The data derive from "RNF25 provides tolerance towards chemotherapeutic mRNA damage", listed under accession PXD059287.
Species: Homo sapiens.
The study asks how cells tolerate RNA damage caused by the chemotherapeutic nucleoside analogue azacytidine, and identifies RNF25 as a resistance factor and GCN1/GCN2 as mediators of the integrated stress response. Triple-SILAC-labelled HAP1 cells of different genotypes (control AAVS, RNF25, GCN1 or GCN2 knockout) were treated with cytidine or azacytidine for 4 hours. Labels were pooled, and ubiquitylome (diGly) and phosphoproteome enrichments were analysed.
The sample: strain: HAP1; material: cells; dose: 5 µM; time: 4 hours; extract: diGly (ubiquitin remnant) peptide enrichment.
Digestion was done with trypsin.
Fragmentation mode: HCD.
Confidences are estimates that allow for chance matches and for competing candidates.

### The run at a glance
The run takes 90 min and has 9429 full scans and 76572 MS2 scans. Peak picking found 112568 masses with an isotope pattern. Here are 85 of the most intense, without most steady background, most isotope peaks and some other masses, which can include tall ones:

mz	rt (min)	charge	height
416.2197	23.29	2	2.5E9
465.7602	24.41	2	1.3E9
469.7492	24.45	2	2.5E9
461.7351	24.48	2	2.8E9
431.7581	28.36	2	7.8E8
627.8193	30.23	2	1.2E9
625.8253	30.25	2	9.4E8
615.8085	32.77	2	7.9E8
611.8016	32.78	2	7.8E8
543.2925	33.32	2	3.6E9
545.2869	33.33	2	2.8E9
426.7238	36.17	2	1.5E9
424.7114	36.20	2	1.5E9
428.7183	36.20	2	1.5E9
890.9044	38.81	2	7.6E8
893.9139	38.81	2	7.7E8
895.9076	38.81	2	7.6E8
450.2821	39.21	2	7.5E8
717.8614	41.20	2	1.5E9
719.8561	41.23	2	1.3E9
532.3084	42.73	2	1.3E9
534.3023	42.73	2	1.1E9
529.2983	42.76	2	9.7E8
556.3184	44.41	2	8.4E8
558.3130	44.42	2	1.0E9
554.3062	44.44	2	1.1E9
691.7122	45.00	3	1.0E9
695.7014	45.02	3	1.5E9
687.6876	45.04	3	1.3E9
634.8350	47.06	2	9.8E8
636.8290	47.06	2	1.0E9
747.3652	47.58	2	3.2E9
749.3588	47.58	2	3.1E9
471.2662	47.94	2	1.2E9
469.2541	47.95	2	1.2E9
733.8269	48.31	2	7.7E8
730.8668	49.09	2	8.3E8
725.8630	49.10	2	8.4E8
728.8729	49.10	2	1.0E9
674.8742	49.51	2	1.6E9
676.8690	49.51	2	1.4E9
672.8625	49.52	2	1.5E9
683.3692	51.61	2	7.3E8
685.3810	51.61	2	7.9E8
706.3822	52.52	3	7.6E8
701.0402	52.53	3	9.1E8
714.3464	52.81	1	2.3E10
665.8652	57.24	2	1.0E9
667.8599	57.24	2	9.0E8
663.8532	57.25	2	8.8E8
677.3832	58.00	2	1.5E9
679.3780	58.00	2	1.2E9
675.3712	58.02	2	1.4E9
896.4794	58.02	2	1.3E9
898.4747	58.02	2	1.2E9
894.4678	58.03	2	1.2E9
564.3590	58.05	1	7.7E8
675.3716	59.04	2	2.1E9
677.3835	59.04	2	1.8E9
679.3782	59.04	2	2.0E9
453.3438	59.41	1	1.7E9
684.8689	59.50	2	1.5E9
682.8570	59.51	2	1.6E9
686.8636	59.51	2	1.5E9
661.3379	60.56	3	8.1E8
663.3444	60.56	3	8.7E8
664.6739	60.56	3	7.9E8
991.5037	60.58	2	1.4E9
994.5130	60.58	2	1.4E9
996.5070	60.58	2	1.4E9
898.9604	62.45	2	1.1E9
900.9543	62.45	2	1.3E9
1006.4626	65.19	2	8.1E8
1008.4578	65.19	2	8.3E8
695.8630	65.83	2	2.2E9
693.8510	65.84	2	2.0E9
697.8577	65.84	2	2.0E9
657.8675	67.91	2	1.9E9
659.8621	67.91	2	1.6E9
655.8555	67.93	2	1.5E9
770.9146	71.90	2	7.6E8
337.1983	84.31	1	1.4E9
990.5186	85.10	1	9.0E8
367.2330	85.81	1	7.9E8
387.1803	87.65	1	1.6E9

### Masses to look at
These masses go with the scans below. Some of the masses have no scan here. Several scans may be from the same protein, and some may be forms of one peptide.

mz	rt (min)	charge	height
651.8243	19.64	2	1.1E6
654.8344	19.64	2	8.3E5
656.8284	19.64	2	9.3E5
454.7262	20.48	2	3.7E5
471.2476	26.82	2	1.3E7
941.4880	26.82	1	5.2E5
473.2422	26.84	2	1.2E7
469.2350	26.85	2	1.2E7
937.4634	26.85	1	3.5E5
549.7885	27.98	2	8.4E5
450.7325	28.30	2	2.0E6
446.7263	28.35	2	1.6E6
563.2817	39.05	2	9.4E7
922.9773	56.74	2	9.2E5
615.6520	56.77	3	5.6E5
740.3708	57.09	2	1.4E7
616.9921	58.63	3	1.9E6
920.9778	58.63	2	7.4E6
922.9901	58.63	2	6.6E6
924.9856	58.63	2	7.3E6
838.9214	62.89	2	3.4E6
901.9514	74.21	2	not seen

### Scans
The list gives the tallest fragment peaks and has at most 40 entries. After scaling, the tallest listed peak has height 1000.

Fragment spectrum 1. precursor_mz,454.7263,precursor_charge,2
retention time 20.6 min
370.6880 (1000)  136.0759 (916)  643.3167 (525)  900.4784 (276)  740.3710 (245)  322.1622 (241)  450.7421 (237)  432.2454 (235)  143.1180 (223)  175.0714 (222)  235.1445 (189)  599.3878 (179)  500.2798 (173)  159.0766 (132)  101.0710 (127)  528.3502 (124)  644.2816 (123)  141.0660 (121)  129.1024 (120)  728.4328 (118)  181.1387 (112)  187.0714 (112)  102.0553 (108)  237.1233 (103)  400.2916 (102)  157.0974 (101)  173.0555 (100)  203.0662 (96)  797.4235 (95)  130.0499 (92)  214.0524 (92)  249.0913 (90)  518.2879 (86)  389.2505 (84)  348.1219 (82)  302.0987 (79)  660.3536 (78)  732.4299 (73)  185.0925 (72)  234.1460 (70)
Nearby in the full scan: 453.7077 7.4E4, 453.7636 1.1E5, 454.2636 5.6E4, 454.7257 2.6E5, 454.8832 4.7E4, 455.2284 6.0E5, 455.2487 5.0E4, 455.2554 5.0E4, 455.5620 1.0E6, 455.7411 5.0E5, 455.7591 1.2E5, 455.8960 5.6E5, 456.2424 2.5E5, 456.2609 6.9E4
Proposed sequence: TM(+15.99)IDPTSK, probability 0.90
Protein: Beta-parvin (PARVB, Q9HBI1)
Peak labels: y2 = 234.1460, y4 = 432.2454, y6 = 660.3536, b2 = 249.0913, y1-H2O = 129.1024, y6-NH3^2 = 322.1622, b2-CH4SO = 185.0925

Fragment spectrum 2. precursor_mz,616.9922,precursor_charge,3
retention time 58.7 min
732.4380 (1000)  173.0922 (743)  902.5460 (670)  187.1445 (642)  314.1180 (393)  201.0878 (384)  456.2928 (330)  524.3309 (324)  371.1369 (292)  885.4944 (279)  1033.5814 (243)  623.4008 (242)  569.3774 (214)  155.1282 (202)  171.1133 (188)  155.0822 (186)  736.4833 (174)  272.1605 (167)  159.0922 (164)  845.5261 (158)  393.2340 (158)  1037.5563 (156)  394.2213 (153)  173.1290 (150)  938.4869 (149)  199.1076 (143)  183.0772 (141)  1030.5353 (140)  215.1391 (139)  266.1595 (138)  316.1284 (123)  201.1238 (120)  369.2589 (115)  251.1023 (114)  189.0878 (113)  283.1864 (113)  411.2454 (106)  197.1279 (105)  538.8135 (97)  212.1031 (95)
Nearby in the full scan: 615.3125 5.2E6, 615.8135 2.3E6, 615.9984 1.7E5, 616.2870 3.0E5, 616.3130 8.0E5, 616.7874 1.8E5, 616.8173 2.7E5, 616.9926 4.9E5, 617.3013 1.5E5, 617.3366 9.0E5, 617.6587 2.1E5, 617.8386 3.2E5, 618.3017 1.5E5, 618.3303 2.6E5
Proposed sequence: TAVWEEGPGGELVIQQK(+8.01), probability 0.99
Protein: GTPase Era, mitochondrial (ERAL1, O75616)
Peak labels: y1 = 155.1282, y2 = 283.1864, y3 = 411.2454, y4 = 524.3309, y5 = 623.4008, y6 = 736.4833, y10^2 = 538.8135, b2 = 173.0922, b3 = 272.1605, y2-NH3 = 266.1595, y3-H2O = 393.2340, y3-NH3 = 394.2213, b2-H2O = 155.0822, internal-GPG = 212.1031, Imm-W = 159.0922

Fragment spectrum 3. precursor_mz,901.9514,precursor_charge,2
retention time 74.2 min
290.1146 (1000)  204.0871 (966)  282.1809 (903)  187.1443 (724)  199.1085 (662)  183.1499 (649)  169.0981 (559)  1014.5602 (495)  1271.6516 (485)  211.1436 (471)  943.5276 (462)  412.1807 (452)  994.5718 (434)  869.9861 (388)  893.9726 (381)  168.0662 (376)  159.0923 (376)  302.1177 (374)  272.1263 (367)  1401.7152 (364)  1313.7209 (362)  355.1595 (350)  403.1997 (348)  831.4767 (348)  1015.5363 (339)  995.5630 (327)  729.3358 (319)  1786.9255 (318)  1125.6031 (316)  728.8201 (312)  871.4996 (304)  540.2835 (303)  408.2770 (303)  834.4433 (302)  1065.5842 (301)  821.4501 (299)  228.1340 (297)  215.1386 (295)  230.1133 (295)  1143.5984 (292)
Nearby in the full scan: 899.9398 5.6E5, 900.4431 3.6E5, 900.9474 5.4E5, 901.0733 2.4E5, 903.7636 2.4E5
Proposed sequence: unidentified

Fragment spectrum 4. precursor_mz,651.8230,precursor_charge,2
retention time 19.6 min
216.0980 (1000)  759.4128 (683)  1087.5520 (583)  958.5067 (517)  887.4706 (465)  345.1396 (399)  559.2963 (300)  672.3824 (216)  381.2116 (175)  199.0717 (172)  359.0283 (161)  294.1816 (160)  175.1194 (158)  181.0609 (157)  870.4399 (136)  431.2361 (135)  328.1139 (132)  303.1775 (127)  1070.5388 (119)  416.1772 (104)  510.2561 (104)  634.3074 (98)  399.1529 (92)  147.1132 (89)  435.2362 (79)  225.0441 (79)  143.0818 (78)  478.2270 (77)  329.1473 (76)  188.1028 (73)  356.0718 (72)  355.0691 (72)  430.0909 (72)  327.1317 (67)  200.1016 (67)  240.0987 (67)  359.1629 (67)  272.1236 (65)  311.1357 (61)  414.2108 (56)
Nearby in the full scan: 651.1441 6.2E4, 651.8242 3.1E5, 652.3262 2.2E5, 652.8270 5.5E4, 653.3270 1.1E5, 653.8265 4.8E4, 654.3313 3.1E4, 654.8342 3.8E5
Proposed sequence: SQEAQSLQQQR, probability 0.99
Protein: Golgin subfamily A member 2 (GOLGA2, Q08379)
Peak labels: y1 = 175.1194, y2 = 303.1775, y3 = 431.2361, y4 = 559.2963, y5 = 672.3824, y6 = 759.4128, y7 = 887.4706, y8 = 958.5067, y9 = 1087.5520, b2 = 216.0980, b3 = 345.1396, b4 = 416.1772, y3-NH3 = 414.2108, y7-NH3 = 870.4399, y7-H2O^2 = 435.2362, b2-NH3 = 199.0717, b3-H2O = 327.1317, b3-NH3 = 328.1139, b4-NH3 = 399.1529, a2 = 188.1028, internal-AQ = 200.1016, internal-QEA-H2O = 311.1357, internal-QEA = 329.1473

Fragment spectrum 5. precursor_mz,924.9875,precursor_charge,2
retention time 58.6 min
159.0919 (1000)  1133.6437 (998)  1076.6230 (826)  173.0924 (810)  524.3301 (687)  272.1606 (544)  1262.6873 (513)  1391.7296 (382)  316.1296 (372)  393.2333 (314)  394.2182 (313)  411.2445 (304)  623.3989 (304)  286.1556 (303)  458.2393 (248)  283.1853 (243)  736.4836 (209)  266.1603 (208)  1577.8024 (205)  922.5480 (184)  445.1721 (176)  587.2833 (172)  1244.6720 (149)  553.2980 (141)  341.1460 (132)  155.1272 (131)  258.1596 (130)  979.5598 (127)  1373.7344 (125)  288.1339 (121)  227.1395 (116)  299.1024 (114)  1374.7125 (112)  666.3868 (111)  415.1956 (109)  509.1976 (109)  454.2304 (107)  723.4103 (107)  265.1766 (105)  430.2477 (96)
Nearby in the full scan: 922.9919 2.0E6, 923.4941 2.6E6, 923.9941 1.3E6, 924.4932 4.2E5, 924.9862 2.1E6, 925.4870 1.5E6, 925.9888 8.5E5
Same neutral mass as scan 2, at another charge and at about the same time. The peaks in common include scan 2's b2, b3, y1, y2, y3, y4, y5 and y6.
Proposed sequence: TAVWEEGPGGELVIQQK(+8.01), probability 0.99
Protein: GTPase Era, mitochondrial (ERAL1, O75616)
Peak labels: y1 = 155.1272, y2 = 283.1853, y3 = 411.2445, y4 = 524.3301, y5 = 623.3989, y6 = 736.4836, y8 = 922.5480, y9 = 979.5598, y10 = 1076.6230, y11 = 1133.6437, y12 = 1262.6873, y13 = 1391.7296, y14 = 1577.8024, b2 = 173.0924, b3 = 272.1606, b4 = 458.2393, b5 = 587.2833, y2-H2O = 265.1766, y2-NH3 = 266.1603, y3-H2O = 393.2333, y3-NH3 = 394.2182, y12-H2O = 1244.6720, y13-NH3 = 1374.7125, a4 = 430.2477, internal-VW-CO = 258.1596, internal-VW = 286.1556, internal-WE-CO = 288.1339, internal-WE = 316.1296, internal-EGPG = 341.1460, internal-VWE = 415.1956, internal-WEE = 445.1721, internal-PGGEL = 454.2304, internal-PGGELV = 553.2980, Imm-W = 159.0919

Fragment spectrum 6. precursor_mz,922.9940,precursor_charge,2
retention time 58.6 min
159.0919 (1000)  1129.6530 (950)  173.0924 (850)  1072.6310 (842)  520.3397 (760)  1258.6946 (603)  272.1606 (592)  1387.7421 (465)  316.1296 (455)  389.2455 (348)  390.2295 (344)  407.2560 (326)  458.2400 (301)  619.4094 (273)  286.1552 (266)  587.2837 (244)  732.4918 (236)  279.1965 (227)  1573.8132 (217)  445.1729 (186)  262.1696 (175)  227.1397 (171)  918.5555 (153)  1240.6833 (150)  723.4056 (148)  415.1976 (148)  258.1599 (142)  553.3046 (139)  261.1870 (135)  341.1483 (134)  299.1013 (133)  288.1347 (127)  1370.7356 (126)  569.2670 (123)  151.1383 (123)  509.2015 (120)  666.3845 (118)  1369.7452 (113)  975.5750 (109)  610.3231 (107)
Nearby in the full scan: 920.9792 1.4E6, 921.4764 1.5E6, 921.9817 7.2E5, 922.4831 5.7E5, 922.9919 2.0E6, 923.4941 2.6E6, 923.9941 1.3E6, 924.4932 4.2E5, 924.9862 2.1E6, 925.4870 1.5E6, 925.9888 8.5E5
Compared with scan 2, this peptide measures about 3.98 Da lighter. Recurring here: that scan's b2 and b3. Shifted by that mass: that scan's y2 to 279.1965, y3 to 407.2560, y4 to 520.3397, y5 to 619.4094, y6 to 732.4918.
Proposed sequence: TAVWEEGPGGELVIQQK(+4.03), probability 0.99
Protein: GTPase Era, mitochondrial (ERAL1, O75616)
Peak labels: y1 = 151.1383, y2 = 279.1965, y3 = 407.2560, y4 = 520.3397, y5 = 619.4094, y6 = 732.4918, y8 = 918.5555, y9 = 975.5750, y10 = 1072.6310, y11 = 1129.6530, y12 = 1258.6946, y13 = 1387.7421, y14 = 1573.8132, b2 = 173.0924, b3 = 272.1606, b4 = 458.2400, b5 = 587.2837, y2-H2O = 261.1870, y2-NH3 = 262.1696, y3-H2O = 389.2455, y3-NH3 = 390.2295, y12-H2O = 1240.6833, b5-H2O = 569.2670, internal-VW-CO = 258.1599, internal-VW = 286.1552, internal-WE-CO = 288.1347, internal-WE = 316.1296, internal-EGPG = 341.1483, internal-VWE = 415.1976, internal-WEE = 445.1729, Imm-W = 159.0919

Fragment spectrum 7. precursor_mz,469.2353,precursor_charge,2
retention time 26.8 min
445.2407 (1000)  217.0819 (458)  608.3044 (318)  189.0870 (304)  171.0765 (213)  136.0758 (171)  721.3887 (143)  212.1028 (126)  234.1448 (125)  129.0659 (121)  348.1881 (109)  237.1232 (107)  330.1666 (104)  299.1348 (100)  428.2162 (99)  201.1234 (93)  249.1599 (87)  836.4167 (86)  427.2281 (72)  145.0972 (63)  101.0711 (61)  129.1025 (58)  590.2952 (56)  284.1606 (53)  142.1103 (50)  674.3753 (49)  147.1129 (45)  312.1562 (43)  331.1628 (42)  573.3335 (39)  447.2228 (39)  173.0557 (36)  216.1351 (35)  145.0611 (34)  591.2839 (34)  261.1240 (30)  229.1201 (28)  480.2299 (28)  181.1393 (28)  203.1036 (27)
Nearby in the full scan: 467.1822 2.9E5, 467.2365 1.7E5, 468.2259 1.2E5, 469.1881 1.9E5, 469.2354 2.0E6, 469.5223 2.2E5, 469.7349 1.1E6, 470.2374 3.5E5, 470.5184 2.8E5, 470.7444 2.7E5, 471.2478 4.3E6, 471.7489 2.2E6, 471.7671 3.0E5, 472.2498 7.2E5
Proposed sequence: TDLYPNSK, probability 0.99
Protein: Nucleolus and neural progenitor protein (NEPRO, Q6NW34)
Peak labels: y1 = 147.1129, y2 = 234.1448, y3 = 348.1881, y4 = 445.2407, y5 = 608.3044, y6 = 721.3887, y7 = 836.4167, b2 = 217.0819, b3 = 330.1666, y1-H2O = 129.1025, y2-H2O = 216.1351, y3-NH3 = 331.1628, y4-H2O = 427.2281, y4-NH3 = 428.2162, y5-H2O = 590.2952, y5-NH3 = 591.2839, b3-H2O = 312.1562, a2 = 189.0870, internal-DL-CO = 201.1234, internal-PN = 212.1028, internal-DL = 229.1201, internal-YP = 261.1240, internal-PNS = 299.1348, Imm-Y = 136.0758

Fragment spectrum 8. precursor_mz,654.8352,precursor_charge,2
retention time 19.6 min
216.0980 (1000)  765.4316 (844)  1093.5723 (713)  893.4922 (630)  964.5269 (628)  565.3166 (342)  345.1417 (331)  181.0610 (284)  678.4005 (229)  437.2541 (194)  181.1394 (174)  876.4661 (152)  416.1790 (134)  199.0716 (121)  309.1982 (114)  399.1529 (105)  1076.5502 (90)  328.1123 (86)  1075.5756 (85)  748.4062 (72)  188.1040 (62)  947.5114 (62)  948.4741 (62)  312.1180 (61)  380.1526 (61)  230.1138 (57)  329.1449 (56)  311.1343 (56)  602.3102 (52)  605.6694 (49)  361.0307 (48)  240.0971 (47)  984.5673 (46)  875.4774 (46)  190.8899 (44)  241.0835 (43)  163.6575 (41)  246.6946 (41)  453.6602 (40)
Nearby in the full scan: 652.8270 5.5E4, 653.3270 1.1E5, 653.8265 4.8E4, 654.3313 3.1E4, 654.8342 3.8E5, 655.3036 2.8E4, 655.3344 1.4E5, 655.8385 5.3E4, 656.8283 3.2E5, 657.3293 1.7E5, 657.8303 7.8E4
Compared with scan 4, this peptide measures about 6.02 Da heavier. Shared peaks include scan 4's b2, b3 and b4. Shifted by that mass: scan 4's y1 to 181.1394, y2 to 309.1982, y3 to 437.2541, y4 to 565.3166, y5 to 678.4005.
Proposed sequence: SQEAQSLQQQR(+6.02), probability 0.99
Protein: Golgin subfamily A member 2 (GOLGA2, Q08379)
Peak labels: y1 = 181.1394, y2 = 309.1982, y3 = 437.2541, y4 = 565.3166, y5 = 678.4005, y6 = 765.4316, y7 = 893.4922, y8 = 964.5269, y9 = 1093.5723, b2 = 216.0980, b3 = 345.1417, b4 = 416.1790, y6-NH3 = 748.4062, y7-H2O = 875.4774, y7-NH3 = 876.4661, y9-NH3 = 1076.5502, y10-H2O^2 = 602.3102, b2-NH3 = 199.0716, b3-NH3 = 328.1123, b4-NH3 = 399.1529, a2 = 188.1040, internal-QEA-H2O = 311.1343, internal-QEA = 329.1449

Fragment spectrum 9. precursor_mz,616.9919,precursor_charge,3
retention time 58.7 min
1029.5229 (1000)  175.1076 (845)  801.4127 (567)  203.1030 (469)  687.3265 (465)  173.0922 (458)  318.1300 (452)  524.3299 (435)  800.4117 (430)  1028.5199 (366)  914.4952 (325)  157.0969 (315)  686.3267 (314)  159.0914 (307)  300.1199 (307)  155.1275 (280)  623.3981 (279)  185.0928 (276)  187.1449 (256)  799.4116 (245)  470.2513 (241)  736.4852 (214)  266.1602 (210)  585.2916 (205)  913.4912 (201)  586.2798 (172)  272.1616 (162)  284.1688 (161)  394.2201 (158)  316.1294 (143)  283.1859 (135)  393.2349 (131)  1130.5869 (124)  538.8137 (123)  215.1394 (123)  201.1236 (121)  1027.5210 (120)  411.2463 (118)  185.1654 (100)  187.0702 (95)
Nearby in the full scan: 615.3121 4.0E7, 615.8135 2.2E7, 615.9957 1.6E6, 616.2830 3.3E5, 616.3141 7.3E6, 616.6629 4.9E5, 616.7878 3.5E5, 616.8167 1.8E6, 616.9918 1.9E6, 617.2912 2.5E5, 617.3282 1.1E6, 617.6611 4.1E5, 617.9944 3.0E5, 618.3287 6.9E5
Same precursor as scan 2 and at about the same time. Recurring here: scan 2's b3, y1, y2, y3, y4, y5, y6 and y10^2.
Proposed sequence: TAVWEEGPGGELVIQQK(+8.01), probability 0.99
Protein: GTPase Era, mitochondrial (ERAL1, O75616)
Peak labels: y1 = 155.1275, y2 = 283.1859, y3 = 411.2463, y4 = 524.3299, y5 = 623.3981, y6 = 736.4852, y10^2 = 538.8137, b2 = 173.0922, b3 = 272.1616, y2-NH3 = 266.1602, y3-H2O = 393.2349, y3-NH3 = 394.2201, Imm-W = 159.0914

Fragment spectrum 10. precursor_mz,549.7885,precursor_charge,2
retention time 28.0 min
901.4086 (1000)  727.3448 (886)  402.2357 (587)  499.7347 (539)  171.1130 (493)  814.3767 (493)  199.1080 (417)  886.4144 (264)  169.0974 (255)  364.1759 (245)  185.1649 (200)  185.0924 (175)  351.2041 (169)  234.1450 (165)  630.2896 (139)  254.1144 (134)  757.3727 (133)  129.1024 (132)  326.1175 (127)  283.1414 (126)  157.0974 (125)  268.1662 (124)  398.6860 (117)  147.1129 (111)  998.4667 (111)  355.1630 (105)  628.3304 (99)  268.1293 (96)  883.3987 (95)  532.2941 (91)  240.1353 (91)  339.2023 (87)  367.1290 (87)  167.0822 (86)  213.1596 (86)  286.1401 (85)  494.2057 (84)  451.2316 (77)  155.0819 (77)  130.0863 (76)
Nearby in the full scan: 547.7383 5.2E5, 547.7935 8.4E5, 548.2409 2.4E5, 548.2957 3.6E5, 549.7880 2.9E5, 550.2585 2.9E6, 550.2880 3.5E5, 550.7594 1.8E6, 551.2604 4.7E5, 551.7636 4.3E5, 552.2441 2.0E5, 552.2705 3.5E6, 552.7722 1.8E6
Proposed sequence: VLEEGSVEAR(+10.01), probability 0.60 or something unlisted, probability 0.40
Protein: Coiled-coil domain-containing protein 124 (CCDC124, Q96CT7), if the peptide is right
Peak labels: y6 = 628.3304, y7 = 757.3727, y8 = 886.4144, b2 = 213.1596, a2 = 185.1649

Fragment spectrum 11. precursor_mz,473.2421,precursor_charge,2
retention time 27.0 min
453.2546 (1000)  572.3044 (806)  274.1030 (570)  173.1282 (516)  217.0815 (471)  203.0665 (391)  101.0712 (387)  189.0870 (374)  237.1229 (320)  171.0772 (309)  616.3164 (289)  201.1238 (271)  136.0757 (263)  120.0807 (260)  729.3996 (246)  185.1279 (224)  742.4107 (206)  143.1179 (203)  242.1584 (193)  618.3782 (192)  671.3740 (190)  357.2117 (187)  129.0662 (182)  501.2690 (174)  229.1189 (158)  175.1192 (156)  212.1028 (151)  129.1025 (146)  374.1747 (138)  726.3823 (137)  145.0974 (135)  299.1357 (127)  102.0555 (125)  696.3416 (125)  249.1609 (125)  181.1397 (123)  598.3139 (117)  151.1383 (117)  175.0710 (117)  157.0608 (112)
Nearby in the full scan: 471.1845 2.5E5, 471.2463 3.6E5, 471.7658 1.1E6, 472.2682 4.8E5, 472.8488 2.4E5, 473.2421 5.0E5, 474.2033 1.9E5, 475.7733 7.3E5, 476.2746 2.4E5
Compared with scan 7, the neutral mass is about 8.01 Da heavier. The peaks in common include that scan's b2. Shifted by that mass: scan 7's y2 to 242.1584, y4 to 453.2546, y5 to 616.3164, y6 to 729.3996.
Proposed sequence: TDLYPNSK(+8.01), probability 0.98
Protein: Nucleolus and neural progenitor protein (NEPRO, Q6NW34)
Peak labels: y2 = 242.1584, y4 = 453.2546, y5 = 616.3164, y6 = 729.3996, b2 = 217.0815, a2 = 189.0870, internal-PNS = 299.1357, Imm-Y = 136.0757

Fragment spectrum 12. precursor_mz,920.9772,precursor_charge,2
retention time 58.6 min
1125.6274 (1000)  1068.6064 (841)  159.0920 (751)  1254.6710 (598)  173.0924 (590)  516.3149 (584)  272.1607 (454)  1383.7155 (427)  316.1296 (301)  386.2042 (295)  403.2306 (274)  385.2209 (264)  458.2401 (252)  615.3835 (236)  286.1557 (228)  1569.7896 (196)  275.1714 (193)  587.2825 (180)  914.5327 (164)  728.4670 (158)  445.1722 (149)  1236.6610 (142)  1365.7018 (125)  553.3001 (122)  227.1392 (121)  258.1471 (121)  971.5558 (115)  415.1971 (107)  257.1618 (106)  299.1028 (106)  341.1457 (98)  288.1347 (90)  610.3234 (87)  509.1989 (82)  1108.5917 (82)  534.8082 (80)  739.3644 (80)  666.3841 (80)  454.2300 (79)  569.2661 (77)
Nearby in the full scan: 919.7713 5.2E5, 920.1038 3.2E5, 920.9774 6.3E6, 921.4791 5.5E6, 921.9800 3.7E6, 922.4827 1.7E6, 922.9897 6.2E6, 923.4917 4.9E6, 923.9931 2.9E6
Relative to scan 6, this peptide measures about 4.03 Da lighter. The peaks in common include scan 6's b2, b3, b4 and b5. Moved by the same mass: scan 6's y3 to 403.2306, y4 to 516.3149, y5 to 615.3835, y6 to 728.4670, y8 to 914.5327.
Proposed sequence: TAVWEEGPGGELVIQQK, probability 0.99
Protein: GTPase Era, mitochondrial (ERAL1, O75616)
Peak labels: y2 = 275.1714, y3 = 403.2306, y4 = 516.3149, y5 = 615.3835, y6 = 728.4670, y8 = 914.5327, y9 = 971.5558, y10 = 1068.6064, y10^2 = 534.8082, y11 = 1125.6274, y12 = 1254.6710, y13 = 1383.7155, y14 = 1569.7896, b2 = 173.0924, b3 = 272.1607, b4 = 458.2401, b5 = 587.2825, y2-H2O = 257.1618, y2-NH3 = 258.1471, y3-H2O = 385.2209, y3-NH3 = 386.2042, y11-NH3 = 1108.5917, y12-H2O = 1236.6610, y13-H2O = 1365.7018, internal-VW = 286.1557, internal-WE-CO = 288.1347, internal-WE = 316.1296, internal-EGPG = 341.1457, internal-VWE = 415.1971, internal-WEE = 445.1722, internal-PGGEL = 454.2300, internal-PGGELV = 553.3001, Imm-W = 159.0920

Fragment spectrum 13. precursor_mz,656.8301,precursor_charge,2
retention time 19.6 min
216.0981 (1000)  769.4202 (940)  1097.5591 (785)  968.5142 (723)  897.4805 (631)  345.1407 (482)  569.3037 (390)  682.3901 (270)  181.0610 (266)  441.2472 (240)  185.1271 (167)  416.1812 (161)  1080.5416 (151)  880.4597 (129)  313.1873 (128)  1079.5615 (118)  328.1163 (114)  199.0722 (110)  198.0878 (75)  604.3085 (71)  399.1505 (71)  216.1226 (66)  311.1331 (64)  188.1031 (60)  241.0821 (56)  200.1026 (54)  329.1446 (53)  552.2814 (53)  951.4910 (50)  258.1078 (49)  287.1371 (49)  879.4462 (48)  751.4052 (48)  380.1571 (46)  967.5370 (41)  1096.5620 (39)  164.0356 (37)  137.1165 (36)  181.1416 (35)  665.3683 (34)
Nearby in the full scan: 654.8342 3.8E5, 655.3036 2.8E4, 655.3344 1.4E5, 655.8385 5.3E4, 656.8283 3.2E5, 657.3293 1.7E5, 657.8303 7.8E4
Against scan 4, this peptide measures about 10.01 Da heavier. Shared peaks include scan 4's b2, b3 and b4. Shifted by that mass: that scan's y1 to 185.1271, y2 to 313.1873, y3 to 441.2472, y4 to 569.3037, y5 to 682.3901.
Proposed sequence: SQEAQSLQQQR(+10.01), probability 0.99
Protein: Golgin subfamily A member 2 (GOLGA2, Q08379)
Peak labels: y1 = 185.1271, y2 = 313.1873, y3 = 441.2472, y4 = 569.3037, y5 = 682.3901, y6 = 769.4202, y7 = 897.4805, y8 = 968.5142, y9 = 1097.5591, b2 = 216.0981, b3 = 345.1407, b4 = 416.1812, y4-NH3 = 552.2814, y5-NH3 = 665.3683, y6-H2O = 751.4052, y7-NH3 = 880.4597, y8-NH3 = 951.4910, y9-H2O = 1079.5615, y9-NH3 = 1080.5416, y10-H2O^2 = 604.3085, b2-H2O = 198.0878, b2-NH3 = 199.0722, b3-NH3 = 328.1163, b4-NH3 = 399.1505, a2 = 188.1031, internal-AQ = 200.1026, internal-QE = 258.1078, internal-AQS = 287.1371, internal-QEA-H2O = 311.1331, internal-QEA = 329.1446

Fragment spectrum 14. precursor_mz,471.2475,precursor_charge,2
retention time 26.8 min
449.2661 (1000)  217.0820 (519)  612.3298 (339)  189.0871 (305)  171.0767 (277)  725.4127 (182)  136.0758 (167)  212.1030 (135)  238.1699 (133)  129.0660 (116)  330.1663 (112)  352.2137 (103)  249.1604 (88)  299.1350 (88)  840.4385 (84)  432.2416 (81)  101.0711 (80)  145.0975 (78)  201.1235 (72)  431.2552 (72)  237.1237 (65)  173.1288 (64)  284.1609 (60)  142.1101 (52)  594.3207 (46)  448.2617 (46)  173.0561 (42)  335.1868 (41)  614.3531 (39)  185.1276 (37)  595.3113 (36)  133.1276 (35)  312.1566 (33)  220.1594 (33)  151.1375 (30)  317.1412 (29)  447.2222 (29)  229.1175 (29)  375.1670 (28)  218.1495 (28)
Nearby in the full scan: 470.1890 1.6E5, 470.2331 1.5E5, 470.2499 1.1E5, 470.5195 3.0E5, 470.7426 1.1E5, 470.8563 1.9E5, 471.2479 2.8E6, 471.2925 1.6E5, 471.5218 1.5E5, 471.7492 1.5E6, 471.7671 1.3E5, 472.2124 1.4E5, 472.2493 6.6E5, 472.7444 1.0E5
Against scan 7, the neutral mass is about 4.02 Da heavier. Recurring here: scan 7's b2 and b3. Shifted by that mass: that scan's y1 to 151.1375, y2 to 238.1699, y3 to 352.2137, y4 to 449.2661, y5 to 612.3298.
Proposed sequence: TDLYPNSK(+4.03), probability 0.99
Protein: Nucleolus and neural progenitor protein (NEPRO, Q6NW34)
Peak labels: y1 = 151.1375, y2 = 238.1699, y3 = 352.2137, y4 = 449.2661, y5 = 612.3298, y6 = 725.4127, y7 = 840.4385, b2 = 217.0820, b3 = 330.1663, y1-H2O = 133.1276, y2-H2O = 220.1594, y3-NH3 = 335.1868, y4-H2O = 431.2552, y4-NH3 = 432.2416, y5-H2O = 594.3207, b3-H2O = 312.1566, a2 = 189.0871, internal-DL-CO = 201.1235, internal-PN = 212.1030, internal-DL = 229.1175, internal-PNS = 299.1350, internal-YPN = 375.1670, Imm-Y = 136.0758

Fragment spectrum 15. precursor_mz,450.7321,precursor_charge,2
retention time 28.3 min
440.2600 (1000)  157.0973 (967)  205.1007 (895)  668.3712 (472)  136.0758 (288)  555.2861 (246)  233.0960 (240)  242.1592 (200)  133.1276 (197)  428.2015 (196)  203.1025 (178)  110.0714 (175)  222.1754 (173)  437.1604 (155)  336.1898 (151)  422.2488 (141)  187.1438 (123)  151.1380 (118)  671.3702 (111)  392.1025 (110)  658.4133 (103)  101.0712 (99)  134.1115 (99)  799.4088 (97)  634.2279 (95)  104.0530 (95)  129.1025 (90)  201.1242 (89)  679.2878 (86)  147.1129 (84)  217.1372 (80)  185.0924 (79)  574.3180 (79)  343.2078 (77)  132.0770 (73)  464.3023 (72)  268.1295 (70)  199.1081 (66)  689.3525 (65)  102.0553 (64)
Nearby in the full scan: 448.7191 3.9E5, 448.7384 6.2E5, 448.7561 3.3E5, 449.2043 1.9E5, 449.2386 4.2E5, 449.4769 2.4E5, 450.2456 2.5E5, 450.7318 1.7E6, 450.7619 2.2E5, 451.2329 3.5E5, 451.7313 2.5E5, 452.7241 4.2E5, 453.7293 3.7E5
Proposed sequence: TMIDPTSK(+8.01), probability 0.99
Protein: Beta-parvin (PARVB, Q9HBI1)
Peak labels: y2 = 242.1592, y3 = 343.2078, y4 = 440.2600, y5 = 555.2861, y6 = 668.3712, y7 = 799.4088, b2 = 233.0960, y4-H2O = 422.2488, a2 = 205.1007, internal-PT = 199.1081, Imm-M = 104.0530

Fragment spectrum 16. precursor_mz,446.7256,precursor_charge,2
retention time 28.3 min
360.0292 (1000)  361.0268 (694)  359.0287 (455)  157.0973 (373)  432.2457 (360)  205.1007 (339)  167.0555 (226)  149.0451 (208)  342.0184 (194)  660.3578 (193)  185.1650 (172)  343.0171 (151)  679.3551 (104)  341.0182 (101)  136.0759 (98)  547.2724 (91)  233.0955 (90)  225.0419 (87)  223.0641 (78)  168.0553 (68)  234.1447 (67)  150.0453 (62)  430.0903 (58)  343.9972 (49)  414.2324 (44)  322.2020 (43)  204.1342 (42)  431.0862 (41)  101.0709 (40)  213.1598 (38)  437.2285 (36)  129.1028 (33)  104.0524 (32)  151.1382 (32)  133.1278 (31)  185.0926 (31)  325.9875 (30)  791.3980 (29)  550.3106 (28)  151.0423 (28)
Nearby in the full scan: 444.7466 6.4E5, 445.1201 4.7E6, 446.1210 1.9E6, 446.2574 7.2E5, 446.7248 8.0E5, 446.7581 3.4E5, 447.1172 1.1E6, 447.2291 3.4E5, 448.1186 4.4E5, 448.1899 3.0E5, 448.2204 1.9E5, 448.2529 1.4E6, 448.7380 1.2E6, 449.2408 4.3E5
Against scan 15, the neutral mass is about 8.01 Da lighter. The peaks in common include scan 15's b2. Shifted by that mass: scan 15's y2 to 234.1447, y4 to 432.2457, y5 to 547.2724, y6 to 660.3578, y7 to 791.3980.
Proposed sequence: TMIDPTSK, probability 0.99
Protein: Beta-parvin (PARVB, Q9HBI1)
Peak labels: y2 = 234.1447, y4 = 432.2457, y5 = 547.2724, y6 = 660.3578, y7 = 791.3980, b2 = 233.0955, y1-H2O = 129.1028, y4-H2O = 414.2324, a2 = 205.1007, Imm-M = 104.0524

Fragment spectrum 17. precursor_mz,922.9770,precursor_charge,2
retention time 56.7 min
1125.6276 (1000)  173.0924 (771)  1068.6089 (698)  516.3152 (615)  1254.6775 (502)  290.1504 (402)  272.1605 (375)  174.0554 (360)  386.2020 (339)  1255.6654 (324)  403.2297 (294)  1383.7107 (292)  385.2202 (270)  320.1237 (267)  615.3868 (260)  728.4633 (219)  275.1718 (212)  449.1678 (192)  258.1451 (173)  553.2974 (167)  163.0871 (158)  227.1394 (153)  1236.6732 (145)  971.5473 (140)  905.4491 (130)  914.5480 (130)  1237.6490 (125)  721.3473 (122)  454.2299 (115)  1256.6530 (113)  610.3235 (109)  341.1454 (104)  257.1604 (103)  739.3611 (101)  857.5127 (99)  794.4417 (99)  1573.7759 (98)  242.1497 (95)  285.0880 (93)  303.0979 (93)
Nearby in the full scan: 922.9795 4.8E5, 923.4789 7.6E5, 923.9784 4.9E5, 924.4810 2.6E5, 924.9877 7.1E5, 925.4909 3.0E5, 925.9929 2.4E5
Compared with scan 12, the neutral mass is about 4.00 Da heavier. Recurring here: that scan's y4, y5, y6, y9, y10, y11, y12 and y13. Shifted by that mass: that scan's y14 to 1573.7759.
Proposed sequence: TAVW(+3.99)EEGPGGELVIQQK, probability 0.90
Protein: GTPase Era, mitochondrial (ERAL1, O75616)
Peak labels: y2 = 275.1718, y3 = 403.2297, y4 = 516.3152, y5 = 615.3868, y6 = 728.4633, y7 = 857.5127, y9 = 971.5473, y10 = 1068.6089, y11 = 1125.6276, y12 = 1254.6775, y13 = 1383.7107, y14 = 1573.7759, b2 = 173.0924, b3 = 272.1605, y2-H2O = 257.1604, y2-NH3 = 258.1451, y3-H2O = 385.2202, y3-NH3 = 386.2020, y12-H2O = 1236.6732, y12-NH3 = 1237.6490, internal-IQ = 242.1497, internal-VW(+3.99) = 290.1504, internal-W(+3.99)E = 320.1237, internal-EGPG = 341.1454, internal-W(+3.99)EE = 449.1678, internal-PGGEL = 454.2299, internal-PGGELV = 553.2974

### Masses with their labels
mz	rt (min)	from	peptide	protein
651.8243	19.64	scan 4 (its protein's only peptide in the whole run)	SQEAQSLQQQR	GOLGA2 (rests on one peptide)
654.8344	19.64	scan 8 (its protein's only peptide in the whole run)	SQEAQSLQQQR(+6.02)	GOLGA2 (rests on one peptide)
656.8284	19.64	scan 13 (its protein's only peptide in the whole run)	SQEAQSLQQQR(+10.01)	GOLGA2 (rests on one peptide)
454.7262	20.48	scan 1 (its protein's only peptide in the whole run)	TM(+15.99)IDPTSK	PARVB (rests on one peptide)
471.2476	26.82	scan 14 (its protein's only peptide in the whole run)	TDLYPNSK(+4.03)	NEPRO (rests on one peptide)
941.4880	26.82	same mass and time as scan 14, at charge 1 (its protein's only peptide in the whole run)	TDLYPNSK(+4.03)	NEPRO (rests on one peptide)
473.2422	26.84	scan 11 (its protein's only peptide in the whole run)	TDLYPNSK(+8.01)	NEPRO (rests on one peptide)
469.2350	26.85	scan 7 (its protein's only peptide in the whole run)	TDLYPNSK	NEPRO (rests on one peptide)
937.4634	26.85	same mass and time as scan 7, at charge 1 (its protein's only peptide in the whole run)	TDLYPNSK	NEPRO (rests on one peptide)
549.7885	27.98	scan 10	VLEEGSVEAR(+10.01) (uncertain)	CCDC124, if the peptide is right
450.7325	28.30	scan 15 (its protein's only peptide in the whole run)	TMIDPTSK(+8.01)	PARVB (rests on one peptide)
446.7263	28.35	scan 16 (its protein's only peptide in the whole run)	TMIDPTSK	PARVB (rests on one peptide)
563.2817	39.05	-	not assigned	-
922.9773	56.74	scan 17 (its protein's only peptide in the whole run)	TAVW(+3.99)EEGPGGELVIQQK	ERAL1 (rests on one peptide)
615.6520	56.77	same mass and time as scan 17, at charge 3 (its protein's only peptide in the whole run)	TAVW(+3.99)EEGPGGELVIQQK	ERAL1 (rests on one peptide)
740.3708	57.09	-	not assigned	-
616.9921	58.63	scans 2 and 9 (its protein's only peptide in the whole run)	TAVWEEGPGGELVIQQK(+8.01)	ERAL1 (rests on one peptide)
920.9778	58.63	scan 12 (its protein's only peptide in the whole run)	TAVWEEGPGGELVIQQK	ERAL1 (rests on one peptide)
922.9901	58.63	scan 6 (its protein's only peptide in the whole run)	TAVWEEGPGGELVIQQK(+4.03)	ERAL1 (rests on one peptide)
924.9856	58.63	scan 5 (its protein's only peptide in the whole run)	TAVWEEGPGGELVIQQK(+8.01)	ERAL1 (rests on one peptide)
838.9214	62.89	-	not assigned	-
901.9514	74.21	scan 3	not assigned	-